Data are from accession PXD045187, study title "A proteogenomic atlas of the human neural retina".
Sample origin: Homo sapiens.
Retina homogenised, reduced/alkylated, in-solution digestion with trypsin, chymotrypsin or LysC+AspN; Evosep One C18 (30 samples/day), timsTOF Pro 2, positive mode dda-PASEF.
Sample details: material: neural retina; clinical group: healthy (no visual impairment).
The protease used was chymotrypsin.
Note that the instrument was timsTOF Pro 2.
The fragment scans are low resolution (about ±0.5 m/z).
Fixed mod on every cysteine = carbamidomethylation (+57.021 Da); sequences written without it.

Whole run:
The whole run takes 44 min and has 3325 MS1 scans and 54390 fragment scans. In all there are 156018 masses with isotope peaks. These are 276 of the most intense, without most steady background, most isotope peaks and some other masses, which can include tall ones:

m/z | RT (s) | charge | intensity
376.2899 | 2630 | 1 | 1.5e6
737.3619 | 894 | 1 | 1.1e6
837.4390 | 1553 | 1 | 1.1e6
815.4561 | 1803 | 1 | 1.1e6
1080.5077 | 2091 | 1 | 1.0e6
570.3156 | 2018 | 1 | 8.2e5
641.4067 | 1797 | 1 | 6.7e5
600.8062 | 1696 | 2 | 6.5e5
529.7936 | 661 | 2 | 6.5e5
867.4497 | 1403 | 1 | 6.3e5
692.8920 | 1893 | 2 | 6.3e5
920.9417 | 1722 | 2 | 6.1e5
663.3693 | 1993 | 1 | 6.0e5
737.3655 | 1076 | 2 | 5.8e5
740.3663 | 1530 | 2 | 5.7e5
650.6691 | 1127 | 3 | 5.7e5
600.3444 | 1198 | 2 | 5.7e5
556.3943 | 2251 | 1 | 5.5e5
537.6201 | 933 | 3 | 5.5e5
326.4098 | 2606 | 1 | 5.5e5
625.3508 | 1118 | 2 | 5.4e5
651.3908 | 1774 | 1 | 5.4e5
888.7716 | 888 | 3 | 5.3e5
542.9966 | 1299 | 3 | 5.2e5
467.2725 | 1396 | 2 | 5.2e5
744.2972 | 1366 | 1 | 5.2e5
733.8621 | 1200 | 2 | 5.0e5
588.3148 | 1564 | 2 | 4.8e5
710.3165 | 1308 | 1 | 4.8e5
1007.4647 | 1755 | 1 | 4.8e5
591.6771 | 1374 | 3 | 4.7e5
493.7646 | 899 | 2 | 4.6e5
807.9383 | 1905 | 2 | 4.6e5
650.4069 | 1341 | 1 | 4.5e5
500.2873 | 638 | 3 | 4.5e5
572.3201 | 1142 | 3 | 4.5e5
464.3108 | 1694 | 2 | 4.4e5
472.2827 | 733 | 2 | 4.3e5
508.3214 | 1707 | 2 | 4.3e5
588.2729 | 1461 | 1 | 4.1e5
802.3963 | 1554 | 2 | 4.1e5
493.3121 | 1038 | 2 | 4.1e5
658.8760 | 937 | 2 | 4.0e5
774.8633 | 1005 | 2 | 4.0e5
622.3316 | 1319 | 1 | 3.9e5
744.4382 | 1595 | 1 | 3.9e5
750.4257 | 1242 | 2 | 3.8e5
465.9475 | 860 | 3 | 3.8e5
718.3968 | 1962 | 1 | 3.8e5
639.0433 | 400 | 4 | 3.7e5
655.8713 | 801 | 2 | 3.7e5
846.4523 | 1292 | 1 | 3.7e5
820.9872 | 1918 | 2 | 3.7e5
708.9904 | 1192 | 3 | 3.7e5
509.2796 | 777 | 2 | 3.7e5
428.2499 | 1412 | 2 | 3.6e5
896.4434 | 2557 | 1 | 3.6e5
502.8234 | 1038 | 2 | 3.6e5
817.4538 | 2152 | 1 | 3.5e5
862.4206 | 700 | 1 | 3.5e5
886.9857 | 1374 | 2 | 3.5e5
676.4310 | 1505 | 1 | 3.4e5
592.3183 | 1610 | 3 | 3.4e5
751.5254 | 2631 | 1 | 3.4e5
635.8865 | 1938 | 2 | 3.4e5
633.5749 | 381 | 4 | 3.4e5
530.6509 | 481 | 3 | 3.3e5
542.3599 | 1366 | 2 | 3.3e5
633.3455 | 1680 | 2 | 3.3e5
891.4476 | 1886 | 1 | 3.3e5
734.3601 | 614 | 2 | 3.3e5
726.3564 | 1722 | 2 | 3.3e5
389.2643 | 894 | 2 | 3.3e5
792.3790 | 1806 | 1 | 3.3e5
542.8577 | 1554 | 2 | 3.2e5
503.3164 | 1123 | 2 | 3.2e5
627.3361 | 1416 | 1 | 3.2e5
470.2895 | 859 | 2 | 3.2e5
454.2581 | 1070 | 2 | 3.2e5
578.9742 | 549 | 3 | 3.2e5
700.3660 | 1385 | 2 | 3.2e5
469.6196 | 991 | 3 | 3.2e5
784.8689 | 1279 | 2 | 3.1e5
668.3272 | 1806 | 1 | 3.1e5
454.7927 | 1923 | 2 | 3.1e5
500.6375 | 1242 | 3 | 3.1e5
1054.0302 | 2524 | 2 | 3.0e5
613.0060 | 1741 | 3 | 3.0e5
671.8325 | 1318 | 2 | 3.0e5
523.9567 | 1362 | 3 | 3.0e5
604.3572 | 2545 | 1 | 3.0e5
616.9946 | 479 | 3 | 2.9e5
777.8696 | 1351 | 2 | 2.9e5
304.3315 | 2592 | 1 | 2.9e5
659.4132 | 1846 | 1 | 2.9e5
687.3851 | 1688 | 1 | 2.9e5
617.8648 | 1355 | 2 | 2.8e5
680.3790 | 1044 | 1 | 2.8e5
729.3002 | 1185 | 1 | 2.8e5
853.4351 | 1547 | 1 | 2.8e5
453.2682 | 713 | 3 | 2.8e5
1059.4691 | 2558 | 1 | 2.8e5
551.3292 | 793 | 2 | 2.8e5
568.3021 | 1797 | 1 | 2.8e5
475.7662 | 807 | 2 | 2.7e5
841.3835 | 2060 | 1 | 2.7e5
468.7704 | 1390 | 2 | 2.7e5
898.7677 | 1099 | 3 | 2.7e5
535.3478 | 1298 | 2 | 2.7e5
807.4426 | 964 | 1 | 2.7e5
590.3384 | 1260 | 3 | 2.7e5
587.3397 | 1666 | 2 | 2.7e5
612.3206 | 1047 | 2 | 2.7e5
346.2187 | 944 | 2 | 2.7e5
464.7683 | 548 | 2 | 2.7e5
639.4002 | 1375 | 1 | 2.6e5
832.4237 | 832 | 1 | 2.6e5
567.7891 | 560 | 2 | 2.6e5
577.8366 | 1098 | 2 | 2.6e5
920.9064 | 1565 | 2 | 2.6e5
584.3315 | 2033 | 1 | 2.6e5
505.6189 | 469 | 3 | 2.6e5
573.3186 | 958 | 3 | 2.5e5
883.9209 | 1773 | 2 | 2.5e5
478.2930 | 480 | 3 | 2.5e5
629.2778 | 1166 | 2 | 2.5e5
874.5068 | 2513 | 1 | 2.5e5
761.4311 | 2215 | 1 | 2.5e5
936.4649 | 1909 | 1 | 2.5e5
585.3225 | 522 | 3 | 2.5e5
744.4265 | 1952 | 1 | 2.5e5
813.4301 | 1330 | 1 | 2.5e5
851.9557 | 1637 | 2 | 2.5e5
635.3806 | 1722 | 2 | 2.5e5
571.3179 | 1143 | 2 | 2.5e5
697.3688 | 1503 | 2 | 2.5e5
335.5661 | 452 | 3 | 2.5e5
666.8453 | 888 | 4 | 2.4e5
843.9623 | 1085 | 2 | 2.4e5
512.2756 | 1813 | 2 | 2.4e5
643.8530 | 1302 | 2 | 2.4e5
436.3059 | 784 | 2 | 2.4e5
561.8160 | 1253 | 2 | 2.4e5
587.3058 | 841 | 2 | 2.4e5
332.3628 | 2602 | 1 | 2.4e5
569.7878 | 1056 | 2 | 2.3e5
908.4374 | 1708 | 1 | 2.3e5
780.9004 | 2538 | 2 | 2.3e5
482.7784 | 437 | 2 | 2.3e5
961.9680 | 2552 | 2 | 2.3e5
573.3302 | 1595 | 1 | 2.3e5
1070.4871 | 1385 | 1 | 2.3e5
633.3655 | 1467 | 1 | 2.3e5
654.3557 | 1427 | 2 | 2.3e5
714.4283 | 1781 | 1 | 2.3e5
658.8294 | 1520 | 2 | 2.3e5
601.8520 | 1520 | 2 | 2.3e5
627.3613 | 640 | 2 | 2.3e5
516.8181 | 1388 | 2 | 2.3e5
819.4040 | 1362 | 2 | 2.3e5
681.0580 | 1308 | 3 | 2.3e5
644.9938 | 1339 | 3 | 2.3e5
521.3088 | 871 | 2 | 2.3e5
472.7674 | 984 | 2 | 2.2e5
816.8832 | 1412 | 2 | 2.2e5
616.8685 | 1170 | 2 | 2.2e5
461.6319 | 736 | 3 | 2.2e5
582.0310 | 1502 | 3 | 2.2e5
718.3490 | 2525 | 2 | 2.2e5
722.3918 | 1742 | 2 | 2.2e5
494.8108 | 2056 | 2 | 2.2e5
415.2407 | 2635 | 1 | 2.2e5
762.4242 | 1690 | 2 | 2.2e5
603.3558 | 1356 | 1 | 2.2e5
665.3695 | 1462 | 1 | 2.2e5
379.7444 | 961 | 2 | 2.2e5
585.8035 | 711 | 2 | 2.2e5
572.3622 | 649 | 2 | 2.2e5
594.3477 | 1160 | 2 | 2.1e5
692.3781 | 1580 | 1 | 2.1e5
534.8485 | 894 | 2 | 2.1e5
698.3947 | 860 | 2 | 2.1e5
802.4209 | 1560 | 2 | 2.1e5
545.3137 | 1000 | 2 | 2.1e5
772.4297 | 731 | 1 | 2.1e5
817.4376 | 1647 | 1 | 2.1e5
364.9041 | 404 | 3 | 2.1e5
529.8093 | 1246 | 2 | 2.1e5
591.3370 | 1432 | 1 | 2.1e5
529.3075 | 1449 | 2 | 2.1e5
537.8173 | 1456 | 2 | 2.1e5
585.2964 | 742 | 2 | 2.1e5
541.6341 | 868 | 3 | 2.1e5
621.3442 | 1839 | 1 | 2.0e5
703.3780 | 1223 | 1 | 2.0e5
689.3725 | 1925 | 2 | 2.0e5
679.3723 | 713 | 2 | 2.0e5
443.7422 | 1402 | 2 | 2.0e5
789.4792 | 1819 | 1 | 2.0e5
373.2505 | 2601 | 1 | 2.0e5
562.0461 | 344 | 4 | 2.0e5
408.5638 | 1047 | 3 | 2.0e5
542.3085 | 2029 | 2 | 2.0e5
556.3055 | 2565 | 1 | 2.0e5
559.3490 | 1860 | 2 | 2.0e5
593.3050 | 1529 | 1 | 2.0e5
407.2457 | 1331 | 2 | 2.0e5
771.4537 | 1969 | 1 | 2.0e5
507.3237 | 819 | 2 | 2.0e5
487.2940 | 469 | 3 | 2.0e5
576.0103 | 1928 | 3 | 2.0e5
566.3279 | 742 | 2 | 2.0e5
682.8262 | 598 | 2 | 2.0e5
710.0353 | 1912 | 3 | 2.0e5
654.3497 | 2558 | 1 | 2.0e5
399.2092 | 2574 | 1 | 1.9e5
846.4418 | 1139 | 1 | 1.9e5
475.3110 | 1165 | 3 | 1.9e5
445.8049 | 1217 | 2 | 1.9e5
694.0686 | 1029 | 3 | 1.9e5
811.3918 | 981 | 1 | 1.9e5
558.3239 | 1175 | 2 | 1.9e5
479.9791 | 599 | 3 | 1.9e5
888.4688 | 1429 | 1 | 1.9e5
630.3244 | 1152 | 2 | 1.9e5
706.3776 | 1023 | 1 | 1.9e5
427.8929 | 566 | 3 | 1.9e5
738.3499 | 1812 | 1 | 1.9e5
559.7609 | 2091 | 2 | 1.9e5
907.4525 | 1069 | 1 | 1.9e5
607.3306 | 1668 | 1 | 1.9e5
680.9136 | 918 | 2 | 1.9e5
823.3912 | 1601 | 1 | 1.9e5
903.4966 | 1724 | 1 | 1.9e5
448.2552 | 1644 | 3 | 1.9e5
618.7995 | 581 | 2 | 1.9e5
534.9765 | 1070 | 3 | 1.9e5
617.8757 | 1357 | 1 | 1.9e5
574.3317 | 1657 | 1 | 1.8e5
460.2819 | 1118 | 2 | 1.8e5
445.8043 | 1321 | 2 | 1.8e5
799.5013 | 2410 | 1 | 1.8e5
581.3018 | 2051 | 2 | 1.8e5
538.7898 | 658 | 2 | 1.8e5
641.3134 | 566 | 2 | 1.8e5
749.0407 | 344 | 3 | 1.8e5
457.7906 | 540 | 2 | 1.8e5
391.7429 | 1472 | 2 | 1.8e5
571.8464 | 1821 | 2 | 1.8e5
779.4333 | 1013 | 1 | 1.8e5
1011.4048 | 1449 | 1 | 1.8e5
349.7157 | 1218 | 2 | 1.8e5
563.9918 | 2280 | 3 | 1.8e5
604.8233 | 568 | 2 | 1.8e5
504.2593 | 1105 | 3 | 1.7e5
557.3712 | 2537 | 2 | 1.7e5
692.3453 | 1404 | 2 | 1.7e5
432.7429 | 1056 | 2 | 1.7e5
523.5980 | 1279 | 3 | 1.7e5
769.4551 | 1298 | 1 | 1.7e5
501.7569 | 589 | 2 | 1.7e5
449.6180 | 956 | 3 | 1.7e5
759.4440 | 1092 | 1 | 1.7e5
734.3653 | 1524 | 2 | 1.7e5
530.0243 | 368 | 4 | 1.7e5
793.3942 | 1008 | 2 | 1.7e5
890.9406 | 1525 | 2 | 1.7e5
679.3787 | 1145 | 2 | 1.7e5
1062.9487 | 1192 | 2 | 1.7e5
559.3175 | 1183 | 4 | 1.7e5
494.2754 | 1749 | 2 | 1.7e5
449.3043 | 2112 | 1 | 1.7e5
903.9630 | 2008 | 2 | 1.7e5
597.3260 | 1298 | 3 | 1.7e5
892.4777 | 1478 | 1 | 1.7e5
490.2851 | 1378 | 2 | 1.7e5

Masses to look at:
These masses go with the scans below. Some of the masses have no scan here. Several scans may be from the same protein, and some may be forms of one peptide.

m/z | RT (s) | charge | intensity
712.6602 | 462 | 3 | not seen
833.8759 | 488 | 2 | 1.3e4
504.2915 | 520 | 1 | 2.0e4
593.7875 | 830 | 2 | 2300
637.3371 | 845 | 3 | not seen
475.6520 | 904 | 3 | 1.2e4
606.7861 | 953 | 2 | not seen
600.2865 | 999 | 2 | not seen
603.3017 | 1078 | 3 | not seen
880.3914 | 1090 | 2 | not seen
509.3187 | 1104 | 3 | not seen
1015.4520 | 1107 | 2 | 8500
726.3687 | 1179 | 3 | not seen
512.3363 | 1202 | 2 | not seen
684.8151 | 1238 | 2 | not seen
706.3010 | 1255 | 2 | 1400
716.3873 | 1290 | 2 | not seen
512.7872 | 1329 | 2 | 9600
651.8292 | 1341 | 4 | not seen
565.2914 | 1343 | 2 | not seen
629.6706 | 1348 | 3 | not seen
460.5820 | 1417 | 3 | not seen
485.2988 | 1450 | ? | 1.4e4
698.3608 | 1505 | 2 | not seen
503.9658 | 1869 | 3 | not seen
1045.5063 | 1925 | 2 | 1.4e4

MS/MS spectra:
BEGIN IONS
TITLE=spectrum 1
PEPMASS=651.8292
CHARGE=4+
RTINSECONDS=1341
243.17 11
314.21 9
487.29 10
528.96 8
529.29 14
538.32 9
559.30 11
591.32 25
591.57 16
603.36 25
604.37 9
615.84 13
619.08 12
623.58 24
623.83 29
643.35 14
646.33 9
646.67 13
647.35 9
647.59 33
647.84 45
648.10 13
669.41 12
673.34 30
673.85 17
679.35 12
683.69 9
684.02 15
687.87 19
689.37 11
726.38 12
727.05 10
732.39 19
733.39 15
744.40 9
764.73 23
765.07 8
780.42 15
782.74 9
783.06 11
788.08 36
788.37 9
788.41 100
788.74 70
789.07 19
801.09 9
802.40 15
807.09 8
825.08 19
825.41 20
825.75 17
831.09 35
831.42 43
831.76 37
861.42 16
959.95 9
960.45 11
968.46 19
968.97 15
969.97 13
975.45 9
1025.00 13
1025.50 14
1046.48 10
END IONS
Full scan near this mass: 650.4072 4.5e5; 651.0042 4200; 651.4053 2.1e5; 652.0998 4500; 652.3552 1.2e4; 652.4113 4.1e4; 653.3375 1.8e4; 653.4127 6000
Peptide matches:
- LEANKIGFEEKDIAANEENRKW	99%
From: Adapter SH3BGRL (SH3BGRL, O75368)
Peak assignments: y4 = 603.36; y5 = 732.39; y6 = 861.42; y7 = 975.45; y8 = 1046.48; y11^2+ = 673.34; y16^2+ = 968.46; y17^2+ = 1025.00; y20^3+ = 788.41; y21^3+ = 831.42; b2 = 243.17; b3 = 314.21; b6 = 669.41; b7 = 726.38; b12^2+ = 687.87; b13^2+ = 744.40; p-H2O^4+ = 647.59; y4 isotope = 604.37

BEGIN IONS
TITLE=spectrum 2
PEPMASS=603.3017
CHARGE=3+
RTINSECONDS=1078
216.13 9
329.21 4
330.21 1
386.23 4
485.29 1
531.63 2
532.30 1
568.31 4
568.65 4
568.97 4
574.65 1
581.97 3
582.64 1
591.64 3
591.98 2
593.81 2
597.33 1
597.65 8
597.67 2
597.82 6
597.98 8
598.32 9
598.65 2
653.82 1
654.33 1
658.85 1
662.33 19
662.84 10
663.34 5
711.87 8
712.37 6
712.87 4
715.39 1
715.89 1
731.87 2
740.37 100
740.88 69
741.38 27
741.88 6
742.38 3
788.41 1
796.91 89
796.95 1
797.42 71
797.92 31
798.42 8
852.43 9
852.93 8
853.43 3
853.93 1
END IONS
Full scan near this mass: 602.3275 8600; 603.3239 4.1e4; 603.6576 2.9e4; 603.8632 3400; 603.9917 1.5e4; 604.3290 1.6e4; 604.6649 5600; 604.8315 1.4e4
Peptide matches:
- SQIGVENTEENRRLY	90%
From: Fructose-bisphosphate aldolase C (ALDOC, P09972)
Peak assignments: y9^2+ = 597.98; y10^2+ = 662.33; y11^2+ = 711.87; y12^2+ = 740.37; y13^2+ = 796.91; b2 = 216.13; b3 = 329.21; b4 = 386.23; y14-NH3^2+ or y14-H2O^2+ = 852.43

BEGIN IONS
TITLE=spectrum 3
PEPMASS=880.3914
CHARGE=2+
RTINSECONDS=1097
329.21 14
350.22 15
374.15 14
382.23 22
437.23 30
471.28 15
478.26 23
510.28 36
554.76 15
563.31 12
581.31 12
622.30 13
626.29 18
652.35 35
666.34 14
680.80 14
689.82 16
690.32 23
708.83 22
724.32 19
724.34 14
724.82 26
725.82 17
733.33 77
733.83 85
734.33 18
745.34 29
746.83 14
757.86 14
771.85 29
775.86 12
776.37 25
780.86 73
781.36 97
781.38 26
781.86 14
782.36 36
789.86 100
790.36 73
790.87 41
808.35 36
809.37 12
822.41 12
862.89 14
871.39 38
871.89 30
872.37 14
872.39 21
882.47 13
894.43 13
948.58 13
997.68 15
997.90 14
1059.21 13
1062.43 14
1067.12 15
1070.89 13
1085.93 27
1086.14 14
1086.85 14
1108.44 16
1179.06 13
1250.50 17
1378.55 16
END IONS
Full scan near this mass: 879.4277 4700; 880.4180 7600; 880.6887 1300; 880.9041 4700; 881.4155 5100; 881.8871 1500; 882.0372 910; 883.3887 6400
Peptide matches:
- GKYEGSGEDGGAAAQSLY	99%
From: Fructose-bisphosphate aldolase C (ALDOC, P09972)
Peak assignments: y3 = 382.23; y4 = 510.28; y5 = 581.31; y6 = 652.35; b4 = 478.26; b6 = 622.30; b8 = 808.35; b12 = 1108.44; b14 = 1250.50; b15 = 1378.55; b16^2+ = 733.33; b17^2+ = 789.86; y5-H2O = 563.31; b8-H2O = 790.36; p-H2O^2+ = 871.39; b8 isotope = 809.37

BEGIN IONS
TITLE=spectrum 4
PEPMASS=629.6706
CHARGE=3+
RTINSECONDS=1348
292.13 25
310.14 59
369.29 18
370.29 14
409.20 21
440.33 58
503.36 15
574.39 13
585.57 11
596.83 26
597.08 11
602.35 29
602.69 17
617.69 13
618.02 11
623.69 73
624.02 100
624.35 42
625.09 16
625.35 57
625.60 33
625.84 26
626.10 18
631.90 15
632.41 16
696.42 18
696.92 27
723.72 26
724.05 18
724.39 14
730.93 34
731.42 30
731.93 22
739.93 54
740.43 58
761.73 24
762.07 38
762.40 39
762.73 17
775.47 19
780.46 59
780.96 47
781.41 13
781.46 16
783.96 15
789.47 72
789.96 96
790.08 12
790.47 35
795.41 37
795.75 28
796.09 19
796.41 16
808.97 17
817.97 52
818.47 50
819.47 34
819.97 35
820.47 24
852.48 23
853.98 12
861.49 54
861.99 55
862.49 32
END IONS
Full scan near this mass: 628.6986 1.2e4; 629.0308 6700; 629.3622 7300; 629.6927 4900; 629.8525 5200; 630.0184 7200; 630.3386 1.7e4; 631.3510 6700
Peptide matches:
- RIVAPGKGILAADESVGSM[+15.9949]	99%
From: Fructose-bisphosphate aldolase C (ALDOC, P09972)
Peak assignments: y3 = 310.14; y4 = 409.20; y6 = 625.35; y7 = 740.43; y15^2+ = 724.39; b3 = 369.29; b4 = 440.33; b10^2+ = 503.36; b12^2+ = 574.39; b13^2+ = 631.90; b14^2+ = 696.42; b15^2+ = 739.93; b16^2+ = 789.47; b17^2+ = 817.97; b18^2+ = 861.49; y3-H2O = 292.13; p-H2O^3+ = 624.02

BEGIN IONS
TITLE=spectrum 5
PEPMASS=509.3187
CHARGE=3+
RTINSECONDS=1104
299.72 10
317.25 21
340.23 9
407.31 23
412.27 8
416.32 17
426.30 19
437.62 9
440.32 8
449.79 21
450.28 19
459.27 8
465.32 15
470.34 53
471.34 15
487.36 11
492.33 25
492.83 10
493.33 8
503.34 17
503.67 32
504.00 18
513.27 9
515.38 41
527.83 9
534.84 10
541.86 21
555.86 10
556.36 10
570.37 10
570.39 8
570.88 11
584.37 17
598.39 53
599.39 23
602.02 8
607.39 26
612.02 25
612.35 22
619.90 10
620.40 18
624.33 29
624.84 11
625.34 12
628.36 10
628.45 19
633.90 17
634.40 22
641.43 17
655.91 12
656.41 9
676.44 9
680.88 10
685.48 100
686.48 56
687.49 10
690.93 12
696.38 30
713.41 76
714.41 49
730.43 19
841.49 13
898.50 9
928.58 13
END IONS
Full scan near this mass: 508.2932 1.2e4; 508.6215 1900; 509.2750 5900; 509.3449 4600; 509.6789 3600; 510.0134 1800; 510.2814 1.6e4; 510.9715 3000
Peptide matches:
- VRTIQDKGIVVGIK	99%
From: Fructose-bisphosphate aldolase C (ALDOC, P09972)
Peak assignments: y3 = 317.25; y4 = 416.32; y5 = 515.38; y6 = 628.45; y7 = 685.48; y8^2+ = 407.31; y9 = 928.58; b4 = 470.34; b5 = 598.39; b5^2+ = 299.72; b6 = 713.41; b7 = 841.49; b8 = 898.50; b8^2+ = 449.79; b10^2+ = 555.86; b12^2+ = 633.90; b3-NH3 = 340.23; b6-NH3 = 696.38; b7-H2O^2+ = 412.27; a5 = 570.37; p-H2O^3+ = 503.67; b4 isotope = 471.34; b5 isotope = 599.39; y7 isotope = 686.48

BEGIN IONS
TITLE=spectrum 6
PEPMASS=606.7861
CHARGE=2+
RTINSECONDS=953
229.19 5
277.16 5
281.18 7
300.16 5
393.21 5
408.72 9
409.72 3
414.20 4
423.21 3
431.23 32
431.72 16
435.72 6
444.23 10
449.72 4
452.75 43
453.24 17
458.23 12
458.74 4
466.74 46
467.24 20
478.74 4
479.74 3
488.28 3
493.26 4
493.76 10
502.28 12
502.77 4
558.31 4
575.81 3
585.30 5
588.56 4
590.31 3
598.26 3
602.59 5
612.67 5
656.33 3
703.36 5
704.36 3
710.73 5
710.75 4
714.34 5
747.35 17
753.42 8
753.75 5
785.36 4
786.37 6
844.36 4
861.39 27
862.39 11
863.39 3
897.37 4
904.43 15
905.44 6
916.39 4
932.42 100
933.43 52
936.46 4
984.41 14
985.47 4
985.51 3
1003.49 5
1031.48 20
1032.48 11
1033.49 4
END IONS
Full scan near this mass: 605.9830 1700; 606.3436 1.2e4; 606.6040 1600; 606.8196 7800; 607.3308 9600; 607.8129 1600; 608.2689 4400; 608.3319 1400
Peptide matches:
- FEARENNAVY	99%
From: Adapter SH3BGRL (SH3BGRL, O75368)
Peak assignments: y2 = 281.18; y8 = 936.46; b2 = 277.16; b6 = 747.35; b7 = 861.39; b7^2+ = 431.23; b8 = 932.42; b8^2+ = 466.74; b9 = 1031.48; b7-NH3 = 844.36; a8 = 904.43; a9 = 1003.49; b7 isotope = 862.39; b8 isotope = 933.43; b9 isotope = 1032.48

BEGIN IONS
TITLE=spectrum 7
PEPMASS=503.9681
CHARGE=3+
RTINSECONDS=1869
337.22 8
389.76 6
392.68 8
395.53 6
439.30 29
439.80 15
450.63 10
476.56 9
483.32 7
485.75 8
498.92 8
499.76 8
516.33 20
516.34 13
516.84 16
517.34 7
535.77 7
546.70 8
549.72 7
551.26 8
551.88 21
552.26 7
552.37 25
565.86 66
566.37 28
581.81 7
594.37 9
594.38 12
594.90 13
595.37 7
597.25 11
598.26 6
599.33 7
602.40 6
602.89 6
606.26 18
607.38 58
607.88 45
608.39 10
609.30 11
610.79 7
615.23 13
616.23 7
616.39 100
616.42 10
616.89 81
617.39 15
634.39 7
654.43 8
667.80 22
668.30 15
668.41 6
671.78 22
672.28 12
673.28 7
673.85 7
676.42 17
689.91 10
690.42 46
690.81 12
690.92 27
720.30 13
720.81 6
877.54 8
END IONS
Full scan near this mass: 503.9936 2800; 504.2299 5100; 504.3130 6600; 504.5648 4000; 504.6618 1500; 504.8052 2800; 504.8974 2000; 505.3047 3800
Peptide matches:
- RRTVPPAVPGVTFL	99%
From: Fructose-bisphosphate aldolase C (ALDOC, P09972)
Peak assignments: b7^2+ = 389.76; b8 = 877.54; b8^2+ = 439.30; b10^2+ = 516.33; b11^2+ = 565.86; b12^2+ = 616.39; b13^2+ = 689.91; b12-H2O^2+ = 607.38

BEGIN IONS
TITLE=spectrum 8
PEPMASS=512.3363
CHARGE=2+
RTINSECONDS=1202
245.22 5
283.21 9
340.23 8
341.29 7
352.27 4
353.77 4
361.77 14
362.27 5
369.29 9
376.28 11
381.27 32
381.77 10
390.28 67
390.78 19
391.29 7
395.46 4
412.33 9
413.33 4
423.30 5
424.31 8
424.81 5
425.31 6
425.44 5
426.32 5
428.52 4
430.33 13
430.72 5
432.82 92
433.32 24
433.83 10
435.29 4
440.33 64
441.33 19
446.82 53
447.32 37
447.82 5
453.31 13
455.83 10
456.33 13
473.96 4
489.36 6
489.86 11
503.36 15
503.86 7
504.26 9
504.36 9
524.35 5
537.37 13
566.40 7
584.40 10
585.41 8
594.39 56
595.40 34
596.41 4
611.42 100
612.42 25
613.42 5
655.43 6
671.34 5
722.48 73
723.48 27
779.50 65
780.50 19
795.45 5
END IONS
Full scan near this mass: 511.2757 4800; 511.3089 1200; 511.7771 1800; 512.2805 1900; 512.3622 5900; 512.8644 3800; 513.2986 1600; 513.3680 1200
Peptide matches:
- RIVAPGKGIL	99%
From: Fructose-bisphosphate aldolase C (ALDOC, P09972) (or a close relative)
Peak assignments: y2 = 245.22; y4 = 430.33; y6 = 584.40; y7 = 655.43; b3 = 369.29; b4 = 440.33; b5 = 537.37; b6 = 594.39; b7 = 722.48; b7^2+ = 361.77; b8 = 779.50; b8^2+ = 390.28; b9^2+ = 446.82; b3-NH3 = 352.27; b4-NH3 = 423.30; a4 or y4-H2O = 412.33; p-H2O^2+ = 503.36; b4 isotope = 441.33; b7 isotope = 723.48; b8 isotope = 780.50

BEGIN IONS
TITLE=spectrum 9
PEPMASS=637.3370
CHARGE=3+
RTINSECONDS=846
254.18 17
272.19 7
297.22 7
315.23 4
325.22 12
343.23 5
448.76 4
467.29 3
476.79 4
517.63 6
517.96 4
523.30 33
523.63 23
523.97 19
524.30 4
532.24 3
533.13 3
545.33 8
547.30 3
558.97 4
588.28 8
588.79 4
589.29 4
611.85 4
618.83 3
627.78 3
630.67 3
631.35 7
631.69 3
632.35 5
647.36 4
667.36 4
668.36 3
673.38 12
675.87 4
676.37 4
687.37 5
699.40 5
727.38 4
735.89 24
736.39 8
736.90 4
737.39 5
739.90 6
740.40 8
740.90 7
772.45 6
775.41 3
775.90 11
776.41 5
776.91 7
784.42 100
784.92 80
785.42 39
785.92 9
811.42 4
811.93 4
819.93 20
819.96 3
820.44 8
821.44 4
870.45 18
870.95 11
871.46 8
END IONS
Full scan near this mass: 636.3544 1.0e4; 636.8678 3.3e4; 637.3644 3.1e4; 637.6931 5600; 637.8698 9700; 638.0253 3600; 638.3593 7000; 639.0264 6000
Peptide matches:
- GLTAPPGSKEAEVQAKQQA	90%
From: Adapter SH3BGRL (SH3BGRL, O75368)
Peak assignments: y5 = 545.33; y6 = 673.38; y7 = 772.45; y13^2+ = 687.37; y14^2+ = 735.89; y15^2+ = 784.42; y15^3+ = 523.30; y16^2+ = 819.93; y17^2+ = 870.45; b3 = 272.19; b4 = 343.23; b3-H2O = 254.18; b4-H2O = 325.22; y15-NH3^2+ or y15-H2O^2+ = 775.90

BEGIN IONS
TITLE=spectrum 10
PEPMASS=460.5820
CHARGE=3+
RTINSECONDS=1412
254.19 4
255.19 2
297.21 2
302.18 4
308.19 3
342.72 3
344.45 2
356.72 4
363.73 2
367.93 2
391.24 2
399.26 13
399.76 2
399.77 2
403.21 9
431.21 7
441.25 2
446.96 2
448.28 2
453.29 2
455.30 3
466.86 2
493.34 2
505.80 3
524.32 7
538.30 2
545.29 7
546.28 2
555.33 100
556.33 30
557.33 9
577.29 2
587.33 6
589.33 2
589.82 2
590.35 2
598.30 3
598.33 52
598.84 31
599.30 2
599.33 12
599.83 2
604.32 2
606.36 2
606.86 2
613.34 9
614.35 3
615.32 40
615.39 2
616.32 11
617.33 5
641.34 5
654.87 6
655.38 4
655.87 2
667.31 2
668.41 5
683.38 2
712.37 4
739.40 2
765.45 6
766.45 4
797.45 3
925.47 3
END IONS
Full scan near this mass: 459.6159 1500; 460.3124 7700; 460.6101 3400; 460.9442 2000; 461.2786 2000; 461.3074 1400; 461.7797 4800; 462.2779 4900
Peptide matches:
- AINRCPLPRPW	99%
From: Fructose-bisphosphate aldolase C (ALDOC, P09972)
Peak assignments: y2 = 302.18; y4 = 555.33; y5 = 668.41; y6 = 765.45; y7 = 925.47; y9^2+ = 598.33; y9^3+ = 399.26; y10^2+ = 654.87; b4 = 455.30; b5 = 615.32; b5^2+ = 308.19; b6 = 712.37; b6^2+ = 356.72; y4 isotope = 556.33

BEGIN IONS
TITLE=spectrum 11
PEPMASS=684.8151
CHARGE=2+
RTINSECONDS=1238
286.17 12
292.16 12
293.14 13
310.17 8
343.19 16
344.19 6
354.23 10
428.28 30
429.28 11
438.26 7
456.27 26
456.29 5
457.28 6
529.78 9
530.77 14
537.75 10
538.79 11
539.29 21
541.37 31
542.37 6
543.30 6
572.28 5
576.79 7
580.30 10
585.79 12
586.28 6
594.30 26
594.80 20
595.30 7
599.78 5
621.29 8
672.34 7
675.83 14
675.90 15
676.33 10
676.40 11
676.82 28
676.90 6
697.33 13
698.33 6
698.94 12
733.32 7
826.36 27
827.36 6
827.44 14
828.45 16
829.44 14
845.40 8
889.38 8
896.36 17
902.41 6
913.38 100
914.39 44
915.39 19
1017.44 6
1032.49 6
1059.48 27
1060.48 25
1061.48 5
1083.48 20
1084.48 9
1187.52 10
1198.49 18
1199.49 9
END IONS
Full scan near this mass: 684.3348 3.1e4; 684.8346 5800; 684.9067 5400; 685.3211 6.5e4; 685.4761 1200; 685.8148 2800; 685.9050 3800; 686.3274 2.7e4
Peptide matches:
- GLDGLSERCAQY	99%
From: Fructose-bisphosphate aldolase C (ALDOC, P09972) (or a close relative)
Peak assignments: y2 = 310.17; y4 = 541.37; y5 = 697.33; y6 = 826.36; y7 = 913.38; y9 = 1083.48; y10 = 1198.49; y10^2+ = 599.78; b3 = 286.17; b4 = 343.19; b5 = 456.27; b6 = 543.30; b7 = 672.34; b8 = 828.45; b10 = 1059.48; b11 = 1187.52; b11^2+ = 594.30; y2-H2O = 292.16; y2-NH3 = 293.14; y7-NH3 = 896.36; b5-H2O = 438.26; a5 = 428.28; p-H2O^2+ = 675.90; y5 isotope = 698.33; y6 isotope = 827.36; y7 isotope = 914.39; y9 isotope = 1084.48; y10 isotope = 1199.49

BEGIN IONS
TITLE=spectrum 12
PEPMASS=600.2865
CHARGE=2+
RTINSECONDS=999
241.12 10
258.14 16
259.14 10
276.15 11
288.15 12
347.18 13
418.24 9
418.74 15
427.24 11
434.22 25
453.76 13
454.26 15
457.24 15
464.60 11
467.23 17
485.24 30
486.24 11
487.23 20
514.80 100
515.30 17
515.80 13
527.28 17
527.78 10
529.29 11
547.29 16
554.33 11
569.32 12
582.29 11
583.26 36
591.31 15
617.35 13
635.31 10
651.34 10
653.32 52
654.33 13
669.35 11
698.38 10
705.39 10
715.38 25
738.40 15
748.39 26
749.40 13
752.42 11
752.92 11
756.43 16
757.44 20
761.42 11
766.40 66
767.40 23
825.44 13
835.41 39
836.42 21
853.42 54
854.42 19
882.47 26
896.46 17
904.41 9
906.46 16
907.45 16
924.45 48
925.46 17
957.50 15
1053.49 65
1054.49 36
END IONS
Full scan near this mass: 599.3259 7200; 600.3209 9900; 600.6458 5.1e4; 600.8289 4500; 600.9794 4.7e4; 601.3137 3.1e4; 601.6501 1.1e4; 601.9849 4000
Peptide matches:
- PHSYPALSAEQ	98%
From: Fructose-bisphosphate aldolase C (ALDOC, P09972)
Peak assignments: y2 = 276.15; y3 = 347.18; y4 = 434.22; y5 = 547.29; y7 = 715.38; b4 = 485.24; b5 = 582.29; b6 = 653.32; b7 = 766.40; b8 = 853.42; b9 = 924.45; b10 = 1053.49; y2-H2O = 258.14; y5-H2O = 529.29; y7-NH3 = 698.38; b4-H2O = 467.23; b6-H2O = 635.31; b7-H2O = 748.39; b8-H2O = 835.41; b9-H2O = 906.46; a4 = 457.24; p-H2O^2+ = 591.31; b4 isotope = 486.24; b6 isotope = 654.33; b7-H2O isotope = 749.40; b7 isotope = 767.40; b8-H2O isotope = 836.42; b8 isotope = 854.42; b9 isotope = 925.46; b10 isotope = 1054.49

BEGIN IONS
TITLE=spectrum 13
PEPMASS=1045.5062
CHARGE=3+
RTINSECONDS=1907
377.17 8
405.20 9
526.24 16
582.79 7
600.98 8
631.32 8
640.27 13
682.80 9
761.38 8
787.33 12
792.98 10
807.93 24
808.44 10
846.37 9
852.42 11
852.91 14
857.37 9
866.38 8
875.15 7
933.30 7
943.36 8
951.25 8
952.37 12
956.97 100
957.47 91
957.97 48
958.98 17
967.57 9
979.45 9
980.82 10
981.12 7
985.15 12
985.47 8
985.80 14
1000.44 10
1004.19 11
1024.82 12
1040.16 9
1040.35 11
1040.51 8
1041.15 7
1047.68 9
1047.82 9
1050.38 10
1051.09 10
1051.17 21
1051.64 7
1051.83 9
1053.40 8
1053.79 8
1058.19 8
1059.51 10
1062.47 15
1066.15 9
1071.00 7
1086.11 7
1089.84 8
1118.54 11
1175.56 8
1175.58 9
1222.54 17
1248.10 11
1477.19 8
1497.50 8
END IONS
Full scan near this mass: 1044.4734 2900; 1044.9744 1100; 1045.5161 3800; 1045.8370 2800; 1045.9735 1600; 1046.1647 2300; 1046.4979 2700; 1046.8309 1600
Peptide matches:
- MRENVPENSRPATGYPLPPQIFNESQY	90%
From: Adapter SH3BGRL (SH3BGRL, O75368)
Peak assignments: y4 = 526.24; y5 = 640.27; y6 = 787.33; y10 = 1222.54; b16^3+ = 600.98; b17^2+ = 956.97; b20^2+ = 1118.54; b22^2+ = 1248.10; b26^2+ = 1477.19; b26^3+ = 985.47; b8-H2O = 952.37; b9-NH3 = 1040.51; b14-H2O^2+ = 761.38

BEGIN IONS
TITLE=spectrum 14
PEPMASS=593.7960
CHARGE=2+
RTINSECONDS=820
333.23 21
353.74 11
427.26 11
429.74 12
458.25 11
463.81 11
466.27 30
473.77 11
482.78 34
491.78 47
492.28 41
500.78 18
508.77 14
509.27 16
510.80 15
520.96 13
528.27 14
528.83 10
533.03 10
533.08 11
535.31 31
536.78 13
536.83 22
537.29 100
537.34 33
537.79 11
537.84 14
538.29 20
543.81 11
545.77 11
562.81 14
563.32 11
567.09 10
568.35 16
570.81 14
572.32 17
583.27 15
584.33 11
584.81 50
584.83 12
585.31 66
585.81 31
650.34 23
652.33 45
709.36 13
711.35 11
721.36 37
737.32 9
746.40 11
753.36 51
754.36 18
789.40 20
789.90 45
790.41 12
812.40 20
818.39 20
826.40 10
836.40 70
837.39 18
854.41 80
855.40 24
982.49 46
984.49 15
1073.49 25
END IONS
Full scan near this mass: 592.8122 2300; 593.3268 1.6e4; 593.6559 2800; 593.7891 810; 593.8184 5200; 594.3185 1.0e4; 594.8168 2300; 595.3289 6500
Peptide matches:
- IGTGHADTTKW	99%
From: Splicing factor 3B subunit 5 (SF3B5, Q9BWJ5)
Peak assignments: y2 = 333.23; y4 = 535.31; y5 = 650.34; y6 = 721.36; y7^2+ = 429.74; y8^2+ = 458.25; y9^2+ = 508.77; y10 = 1073.49; b5 = 466.27; b6 = 537.29; b7 = 652.33; b8 = 753.36; b9 = 854.41; b10 = 982.49; b10^2+ = 491.78; b9-H2O = 836.40; p-H2O^2+ = 584.81; b8 isotope = 754.36; b9-H2O isotope = 837.39; b9 isotope = 855.40

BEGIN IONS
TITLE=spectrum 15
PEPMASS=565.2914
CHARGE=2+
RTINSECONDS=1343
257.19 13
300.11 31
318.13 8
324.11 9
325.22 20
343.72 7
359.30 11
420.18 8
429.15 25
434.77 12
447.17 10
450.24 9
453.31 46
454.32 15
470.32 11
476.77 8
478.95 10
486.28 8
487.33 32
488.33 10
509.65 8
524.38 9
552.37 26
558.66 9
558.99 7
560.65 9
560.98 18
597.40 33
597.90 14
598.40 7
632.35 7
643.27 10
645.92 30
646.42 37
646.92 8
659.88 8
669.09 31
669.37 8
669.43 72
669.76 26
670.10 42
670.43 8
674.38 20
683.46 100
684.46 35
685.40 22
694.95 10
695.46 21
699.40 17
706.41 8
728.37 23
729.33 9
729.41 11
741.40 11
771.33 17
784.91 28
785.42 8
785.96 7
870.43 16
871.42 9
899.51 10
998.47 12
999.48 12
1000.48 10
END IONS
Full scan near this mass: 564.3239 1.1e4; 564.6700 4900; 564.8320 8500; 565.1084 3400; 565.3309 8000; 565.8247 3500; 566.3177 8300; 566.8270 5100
Peptide matches:
- DDSEPVQKVL	99%
From: Ras GTPase-activating protein-binding protein 1 (G3BP1, Q13283)
Peak assignments: y3 = 359.30; y4 = 487.33; y6 = 683.46; b3 = 318.13; b4 = 447.17; b6 = 643.27; b7 = 771.33; b9 = 998.47; y4-NH3 = 470.32; b3-H2O = 300.11; b4-H2O = 429.15; y8^2+ or b8^2+ = 450.24; y8 or b8 = 899.51; y4 isotope = 488.33; y6 isotope = 684.46

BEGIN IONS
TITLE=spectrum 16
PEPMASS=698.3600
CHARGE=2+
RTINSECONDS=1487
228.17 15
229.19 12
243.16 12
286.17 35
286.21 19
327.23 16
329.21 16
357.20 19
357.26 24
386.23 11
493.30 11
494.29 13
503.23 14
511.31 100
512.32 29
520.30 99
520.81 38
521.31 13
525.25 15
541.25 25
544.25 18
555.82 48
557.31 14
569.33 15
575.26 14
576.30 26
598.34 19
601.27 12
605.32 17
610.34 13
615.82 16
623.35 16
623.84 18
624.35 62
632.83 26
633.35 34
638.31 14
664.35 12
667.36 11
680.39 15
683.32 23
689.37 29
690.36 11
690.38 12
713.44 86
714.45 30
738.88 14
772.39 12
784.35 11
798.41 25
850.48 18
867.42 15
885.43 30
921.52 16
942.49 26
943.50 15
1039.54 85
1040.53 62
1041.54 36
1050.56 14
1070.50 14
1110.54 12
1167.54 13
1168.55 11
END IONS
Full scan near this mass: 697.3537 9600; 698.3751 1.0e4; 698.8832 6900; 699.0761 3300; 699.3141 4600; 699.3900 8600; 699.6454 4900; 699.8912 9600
Peptide matches:
- QVVPAESSSPQGPL	99%
From: Arrestin-C (ARR3, P36575)
Peak assignments: y2 = 229.19; y3 = 286.17; y5 = 511.31; y6 = 598.34; y8 = 772.39; y12 = 1168.55; b2 = 228.17; b3 = 327.23; b6 = 624.35; b8 = 798.41; b9 = 885.43; b11 = 1110.54; b12 = 1167.54; y5-H2O = 493.30; y5-NH3 = 494.29; y7-H2O = 667.36; b9-H2O = 867.42; p-H2O^2+ = 689.37; y5 isotope = 512.32

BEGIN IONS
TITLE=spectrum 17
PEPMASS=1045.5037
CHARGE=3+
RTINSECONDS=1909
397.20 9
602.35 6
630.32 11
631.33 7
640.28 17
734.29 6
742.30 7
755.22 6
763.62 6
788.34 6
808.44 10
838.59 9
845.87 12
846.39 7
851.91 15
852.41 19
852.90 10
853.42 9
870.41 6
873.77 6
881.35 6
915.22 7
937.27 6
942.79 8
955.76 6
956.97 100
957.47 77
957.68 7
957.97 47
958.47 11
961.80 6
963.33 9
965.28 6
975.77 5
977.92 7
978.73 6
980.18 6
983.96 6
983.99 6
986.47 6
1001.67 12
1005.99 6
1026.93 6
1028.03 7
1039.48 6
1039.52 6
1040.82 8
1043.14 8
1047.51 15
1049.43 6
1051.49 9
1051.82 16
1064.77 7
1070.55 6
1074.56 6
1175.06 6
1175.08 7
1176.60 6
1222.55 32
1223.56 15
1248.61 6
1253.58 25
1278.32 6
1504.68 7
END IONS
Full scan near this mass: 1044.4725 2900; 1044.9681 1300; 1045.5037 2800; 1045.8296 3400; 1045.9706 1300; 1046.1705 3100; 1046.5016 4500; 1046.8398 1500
The same precursor as scan 13 and at about the same time. Recurring here: scan 13's b17^2+, y5 and y10.
Peptide matches:
- MRENVPENSRPATGYPLPPQIFNESQY	90%
From: Adapter SH3BGRL (SH3BGRL, O75368)
Peak assignments: y3 = 397.20; y5 = 640.28; y10 = 1222.55; y22^2+ = 1253.58; b5 = 630.32; b15^2+ = 851.91; b17^2+ = 956.97; b25^3+ = 942.79; y10 isotope = 1223.56

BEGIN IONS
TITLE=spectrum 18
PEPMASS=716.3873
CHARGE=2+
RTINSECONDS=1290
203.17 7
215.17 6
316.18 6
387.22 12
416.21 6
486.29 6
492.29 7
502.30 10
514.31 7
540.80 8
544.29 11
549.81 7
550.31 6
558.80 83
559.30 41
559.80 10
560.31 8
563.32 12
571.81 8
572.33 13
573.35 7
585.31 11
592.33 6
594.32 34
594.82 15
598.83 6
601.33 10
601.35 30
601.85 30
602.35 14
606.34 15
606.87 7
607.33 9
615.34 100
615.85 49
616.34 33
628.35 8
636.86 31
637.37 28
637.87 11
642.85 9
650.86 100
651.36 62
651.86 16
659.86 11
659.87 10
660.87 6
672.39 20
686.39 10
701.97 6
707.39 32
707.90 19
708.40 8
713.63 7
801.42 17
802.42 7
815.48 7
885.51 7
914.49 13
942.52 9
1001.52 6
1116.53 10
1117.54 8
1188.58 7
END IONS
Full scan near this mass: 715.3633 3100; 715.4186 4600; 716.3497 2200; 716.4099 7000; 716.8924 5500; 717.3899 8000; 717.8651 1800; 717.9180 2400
Peptide matches:
- SAEQKKELSDIAL	99%
From: Fructose-bisphosphate aldolase C (ALDOC, P09972)
Peak assignments: y2 = 203.17; y3 = 316.18; y11^2+ = 637.37; b4 = 416.21; b5 = 544.29; b6 = 672.39; b7 = 801.42; b8 = 914.49; b9 = 1001.52; b10 = 1116.53; b10^2+ = 558.80; b11^2+ = 615.34; b12^2+ = 650.86; p-H2O^2+ = 707.39; b7 isotope = 802.42; b10 isotope = 1117.54

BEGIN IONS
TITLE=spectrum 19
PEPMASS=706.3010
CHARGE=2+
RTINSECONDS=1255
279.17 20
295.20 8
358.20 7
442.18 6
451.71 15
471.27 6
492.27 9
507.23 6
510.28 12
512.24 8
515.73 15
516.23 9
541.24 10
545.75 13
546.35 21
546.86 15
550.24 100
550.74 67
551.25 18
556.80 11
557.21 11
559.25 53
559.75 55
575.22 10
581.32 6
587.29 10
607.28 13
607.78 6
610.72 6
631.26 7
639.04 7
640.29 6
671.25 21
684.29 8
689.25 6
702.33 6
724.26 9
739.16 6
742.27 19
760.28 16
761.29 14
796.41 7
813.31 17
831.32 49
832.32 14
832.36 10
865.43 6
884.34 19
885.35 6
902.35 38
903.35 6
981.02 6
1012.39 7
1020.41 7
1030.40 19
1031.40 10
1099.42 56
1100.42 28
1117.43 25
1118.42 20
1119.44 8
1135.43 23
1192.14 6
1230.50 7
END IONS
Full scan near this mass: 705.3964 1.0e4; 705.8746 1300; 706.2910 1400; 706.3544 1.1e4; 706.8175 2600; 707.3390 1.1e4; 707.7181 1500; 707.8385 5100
Against scan 3, the neutral mass is about 348.18 Da lighter. The peaks in common include that scan's y4 and y5. Moved by the same mass: scan 3's b12 to 760.28 (b9 here), b14 to 902.35 (b11 here), b15 to 1030.40 (b12 here).
Peptide matches:
- EGSGEDGGAAAQSLY	99%
From: Fructose-bisphosphate aldolase C (ALDOC, P09972)
Peak assignments: y2 = 295.20; y4 = 510.28; y5 = 581.32; b6 = 575.22; b8 = 689.25; b9 = 760.28; b10 = 831.32; b11 = 902.35; b12 = 1030.40; b13 = 1117.43; b14 = 1230.50; y4-H2O = 492.27; b5-H2O = 442.18; b6-H2O = 557.21; b8-H2O = 671.25; b9-H2O = 742.27; b10-H2O = 813.31; b11-H2O = 884.34; b12-H2O = 1012.39; b13-H2O = 1099.42; b10 isotope = 832.32; b11 isotope = 903.35; b12 isotope = 1031.40; b13 isotope = 1118.42

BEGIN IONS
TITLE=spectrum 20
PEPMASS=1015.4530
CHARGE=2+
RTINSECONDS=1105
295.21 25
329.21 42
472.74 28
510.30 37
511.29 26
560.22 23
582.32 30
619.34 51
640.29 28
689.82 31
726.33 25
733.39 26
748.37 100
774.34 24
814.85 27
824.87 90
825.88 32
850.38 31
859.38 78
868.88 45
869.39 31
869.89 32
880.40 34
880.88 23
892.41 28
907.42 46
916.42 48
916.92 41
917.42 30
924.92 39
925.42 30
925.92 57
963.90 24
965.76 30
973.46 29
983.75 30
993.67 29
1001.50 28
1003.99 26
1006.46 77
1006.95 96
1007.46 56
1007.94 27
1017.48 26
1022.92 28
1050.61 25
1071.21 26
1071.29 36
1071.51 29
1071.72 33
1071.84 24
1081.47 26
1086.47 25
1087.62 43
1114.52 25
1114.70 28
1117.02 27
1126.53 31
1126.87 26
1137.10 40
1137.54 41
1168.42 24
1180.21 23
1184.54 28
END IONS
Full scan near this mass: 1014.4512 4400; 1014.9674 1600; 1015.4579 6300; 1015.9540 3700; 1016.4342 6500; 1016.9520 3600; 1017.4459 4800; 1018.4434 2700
Relative to scan 3, this peptide measures about 270.12 Da heavier. Recurring here: that scan's y4. Moved by the same mass: that scan's b4 to 748.37 (b7 here), b6 to 892.41 (b9 here).
Peptide matches:
- AAQGKYEGSGEDGGAAAQSLY	99%
From: Fructose-bisphosphate aldolase C (ALDOC, P09972)
Peak assignments: y2 = 295.21; y4 = 510.30; y11 = 1081.47; y18^2+ = 880.40; b6 = 619.34; b7 = 748.37; b9 = 892.41; p-H2O^2+ = 1006.46

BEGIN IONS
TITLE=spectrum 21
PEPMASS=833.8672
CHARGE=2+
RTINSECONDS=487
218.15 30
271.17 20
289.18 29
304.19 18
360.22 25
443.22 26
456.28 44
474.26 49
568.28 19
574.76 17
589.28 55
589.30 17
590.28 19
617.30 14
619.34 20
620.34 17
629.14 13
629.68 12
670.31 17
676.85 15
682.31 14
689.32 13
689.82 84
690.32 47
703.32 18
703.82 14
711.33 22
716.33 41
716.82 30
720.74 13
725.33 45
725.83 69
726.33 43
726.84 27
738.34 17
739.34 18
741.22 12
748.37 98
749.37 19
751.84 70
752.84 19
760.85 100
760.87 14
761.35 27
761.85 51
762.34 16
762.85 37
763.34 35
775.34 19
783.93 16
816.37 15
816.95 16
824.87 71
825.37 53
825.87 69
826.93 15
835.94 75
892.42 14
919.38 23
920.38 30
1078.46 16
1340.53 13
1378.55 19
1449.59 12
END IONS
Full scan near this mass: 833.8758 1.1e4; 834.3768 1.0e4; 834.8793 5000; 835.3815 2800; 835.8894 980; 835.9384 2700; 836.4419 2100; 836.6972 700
Compared with scan 20, this peptide measures about 363.17 Da lighter. The peaks in common include that scan's b6, b7 and b9.
Peptide matches:
- AAQGKYEGSGEDGGAAAQ	99%
From: Fructose-bisphosphate aldolase C (ALDOC, P09972)
Peak assignments: y2 = 218.15; y3 = 289.18; y4 = 360.22; y6 = 474.26; y7 = 589.28; y9 = 775.34; y11 = 919.38; y14^2+ = 670.31; b3 = 271.17; b5 = 456.28; b6 = 619.34; b7 = 748.37; b9 = 892.42; b11 = 1078.46; b15 = 1378.55; b16 = 1449.59; b16^2+ = 725.33; b17^2+ = 760.85; b15^2+ or y15-H2O^2+ = 689.82; p-H2O^2+ = 824.87; b7 isotope = 749.37

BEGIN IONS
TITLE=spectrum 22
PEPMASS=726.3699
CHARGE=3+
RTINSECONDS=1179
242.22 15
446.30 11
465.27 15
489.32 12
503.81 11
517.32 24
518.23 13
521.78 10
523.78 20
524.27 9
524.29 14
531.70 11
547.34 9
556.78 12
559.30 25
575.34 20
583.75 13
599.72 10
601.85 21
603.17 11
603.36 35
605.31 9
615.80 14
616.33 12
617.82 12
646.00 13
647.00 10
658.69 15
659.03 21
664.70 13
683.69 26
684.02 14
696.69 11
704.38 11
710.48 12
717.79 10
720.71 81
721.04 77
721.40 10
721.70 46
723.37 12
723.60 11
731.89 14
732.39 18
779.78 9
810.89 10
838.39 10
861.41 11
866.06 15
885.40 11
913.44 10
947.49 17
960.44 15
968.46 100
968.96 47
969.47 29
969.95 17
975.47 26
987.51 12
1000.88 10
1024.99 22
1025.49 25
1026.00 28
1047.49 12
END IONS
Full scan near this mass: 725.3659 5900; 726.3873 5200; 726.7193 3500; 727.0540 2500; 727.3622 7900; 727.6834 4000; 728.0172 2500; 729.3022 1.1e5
Against scan 1, the neutral mass is about 427.20 Da lighter. Shared peaks include that scan's y4, y5, y6, y7, y16^2+ and y17^2+. Moved by the same mass: scan 1's b6 to 242.22 (b2 here).
Peptide matches:
- KIGFEEKDIAANEENRKW	99%
From: Adapter SH3BGRL (SH3BGRL, O75368)
Peak assignments: y3 = 489.32; y4 = 603.36; y5 = 732.39; y6 = 861.41; y7 = 975.47; y8^2+ = 523.78; y9^2+ = 559.30; y16^2+ = 968.46; y17^2+ = 1025.49; b2 = 242.22; b4 = 446.30; b5 = 575.34; b6 = 704.38; b8 = 947.49; b11^2+ = 601.85; b12^2+ = 659.03; b13^2+ = 723.37; a5 = 547.34; y10^2+ or b16^3+ = 615.80; p-H2O^3+ = 720.71

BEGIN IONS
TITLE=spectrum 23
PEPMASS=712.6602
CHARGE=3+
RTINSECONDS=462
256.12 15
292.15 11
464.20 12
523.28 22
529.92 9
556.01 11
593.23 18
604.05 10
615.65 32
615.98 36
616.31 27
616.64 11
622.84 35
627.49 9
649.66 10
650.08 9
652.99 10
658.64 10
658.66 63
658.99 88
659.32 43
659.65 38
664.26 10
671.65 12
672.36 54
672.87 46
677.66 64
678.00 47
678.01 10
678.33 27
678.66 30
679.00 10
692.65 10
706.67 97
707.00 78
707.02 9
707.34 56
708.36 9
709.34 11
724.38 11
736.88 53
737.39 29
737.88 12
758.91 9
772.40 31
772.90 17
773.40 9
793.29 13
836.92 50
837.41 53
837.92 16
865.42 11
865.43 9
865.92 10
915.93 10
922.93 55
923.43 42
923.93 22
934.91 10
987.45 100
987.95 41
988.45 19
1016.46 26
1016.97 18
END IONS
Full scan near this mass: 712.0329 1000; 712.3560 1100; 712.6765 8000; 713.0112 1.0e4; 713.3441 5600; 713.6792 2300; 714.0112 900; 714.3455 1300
Peptide matches:
- TRKGEEESQKAVEAEGDEGS	99%
From: Arrestin-C (ARR3, P36575)
Peak assignments: y3 = 292.15; y5 = 464.20; y6 = 593.23; y7 = 664.26; y8 = 793.29; b9^2+ = 523.28; b11^2+ = 622.84; b12^2+ = 672.36; b13^2+ = 736.88; b14^2+ = 772.40; b15^2+ = 836.92; b16^2+ = 865.42; b17^2+ = 922.93; b17^3+ = 615.98; b18^2+ = 987.45; b18^3+ = 658.99; b19^2+ = 1016.46; b19^3+ = 678.00; p-H2O^3+ = 706.67

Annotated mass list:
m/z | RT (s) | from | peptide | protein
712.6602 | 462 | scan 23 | TRKGEEESQKAVEAEGDEGS | ARR3
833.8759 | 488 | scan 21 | AAQGKYEGSGEDGGAAAQ | ALDOC
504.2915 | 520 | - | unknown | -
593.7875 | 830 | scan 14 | IGTGHADTTKW | SF3B5
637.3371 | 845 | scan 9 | GLTAPPGSKEAEVQAKQQA | SH3BGRL
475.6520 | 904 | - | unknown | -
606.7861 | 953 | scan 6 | FEARENNAVY | SH3BGRL
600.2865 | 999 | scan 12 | PHSYPALSAEQ | ALDOC
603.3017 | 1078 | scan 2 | SQIGVENTEENRRLY | ALDOC
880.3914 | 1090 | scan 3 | GKYEGSGEDGGAAAQSLY | ALDOC
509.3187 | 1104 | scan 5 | VRTIQDKGIVVGIK | ALDOC
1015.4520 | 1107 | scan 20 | AAQGKYEGSGEDGGAAAQSLY | ALDOC
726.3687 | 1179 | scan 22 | KIGFEEKDIAANEENRKW | SH3BGRL
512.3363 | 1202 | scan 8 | RIVAPGKGIL | ALDOC (or a close relative)
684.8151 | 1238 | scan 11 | GLDGLSERCAQY | ALDOC (or a close relative)
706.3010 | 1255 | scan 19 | EGSGEDGGAAAQSLY | ALDOC
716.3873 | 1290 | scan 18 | SAEQKKELSDIAL | ALDOC
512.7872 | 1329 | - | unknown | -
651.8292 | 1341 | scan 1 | LEANKIGFEEKDIAANEENRKW | SH3BGRL
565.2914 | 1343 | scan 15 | DDSEPVQKVL | G3BP1
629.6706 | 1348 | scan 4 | RIVAPGKGILAADESVGSM[+15.9949] | ALDOC
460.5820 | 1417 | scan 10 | AINRCPLPRPW | ALDOC
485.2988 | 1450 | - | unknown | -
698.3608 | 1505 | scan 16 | QVVPAESSSPQGPL | ARR3
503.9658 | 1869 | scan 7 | RRTVPPAVPGVTFL | ALDOC
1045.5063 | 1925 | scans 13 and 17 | MRENVPENSRPATGYPLPPQIFNESQY | SH3BGRL

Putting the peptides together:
- Scans 1, 6, 9, 13, 17 and 22: 5 peptides of Adapter SH3BGRL (SH3BGRL, O75368). These scans cover residues 27-75, 83-92 and 96-114 of its 114 residues.
- Scans 2, 3, 4, 5, 7, 8, 10, 11, 12, 18, 19, 20 and 21: 13 peptides of Fructose-bisphosphate aldolase C (ALDOC, P09972). These scans cover residues 2-40, 45-59, 95-108, 127-138, 258-271, 286-296 and 338-358 of its 364 residues. 2 of the peptides could also come from a close relative.
- Scans 16 and 23: 2 peptides of Arrestin-C (ARR3, P36575). These scans cover residues 81-94 and 369-388 of its 388 residues.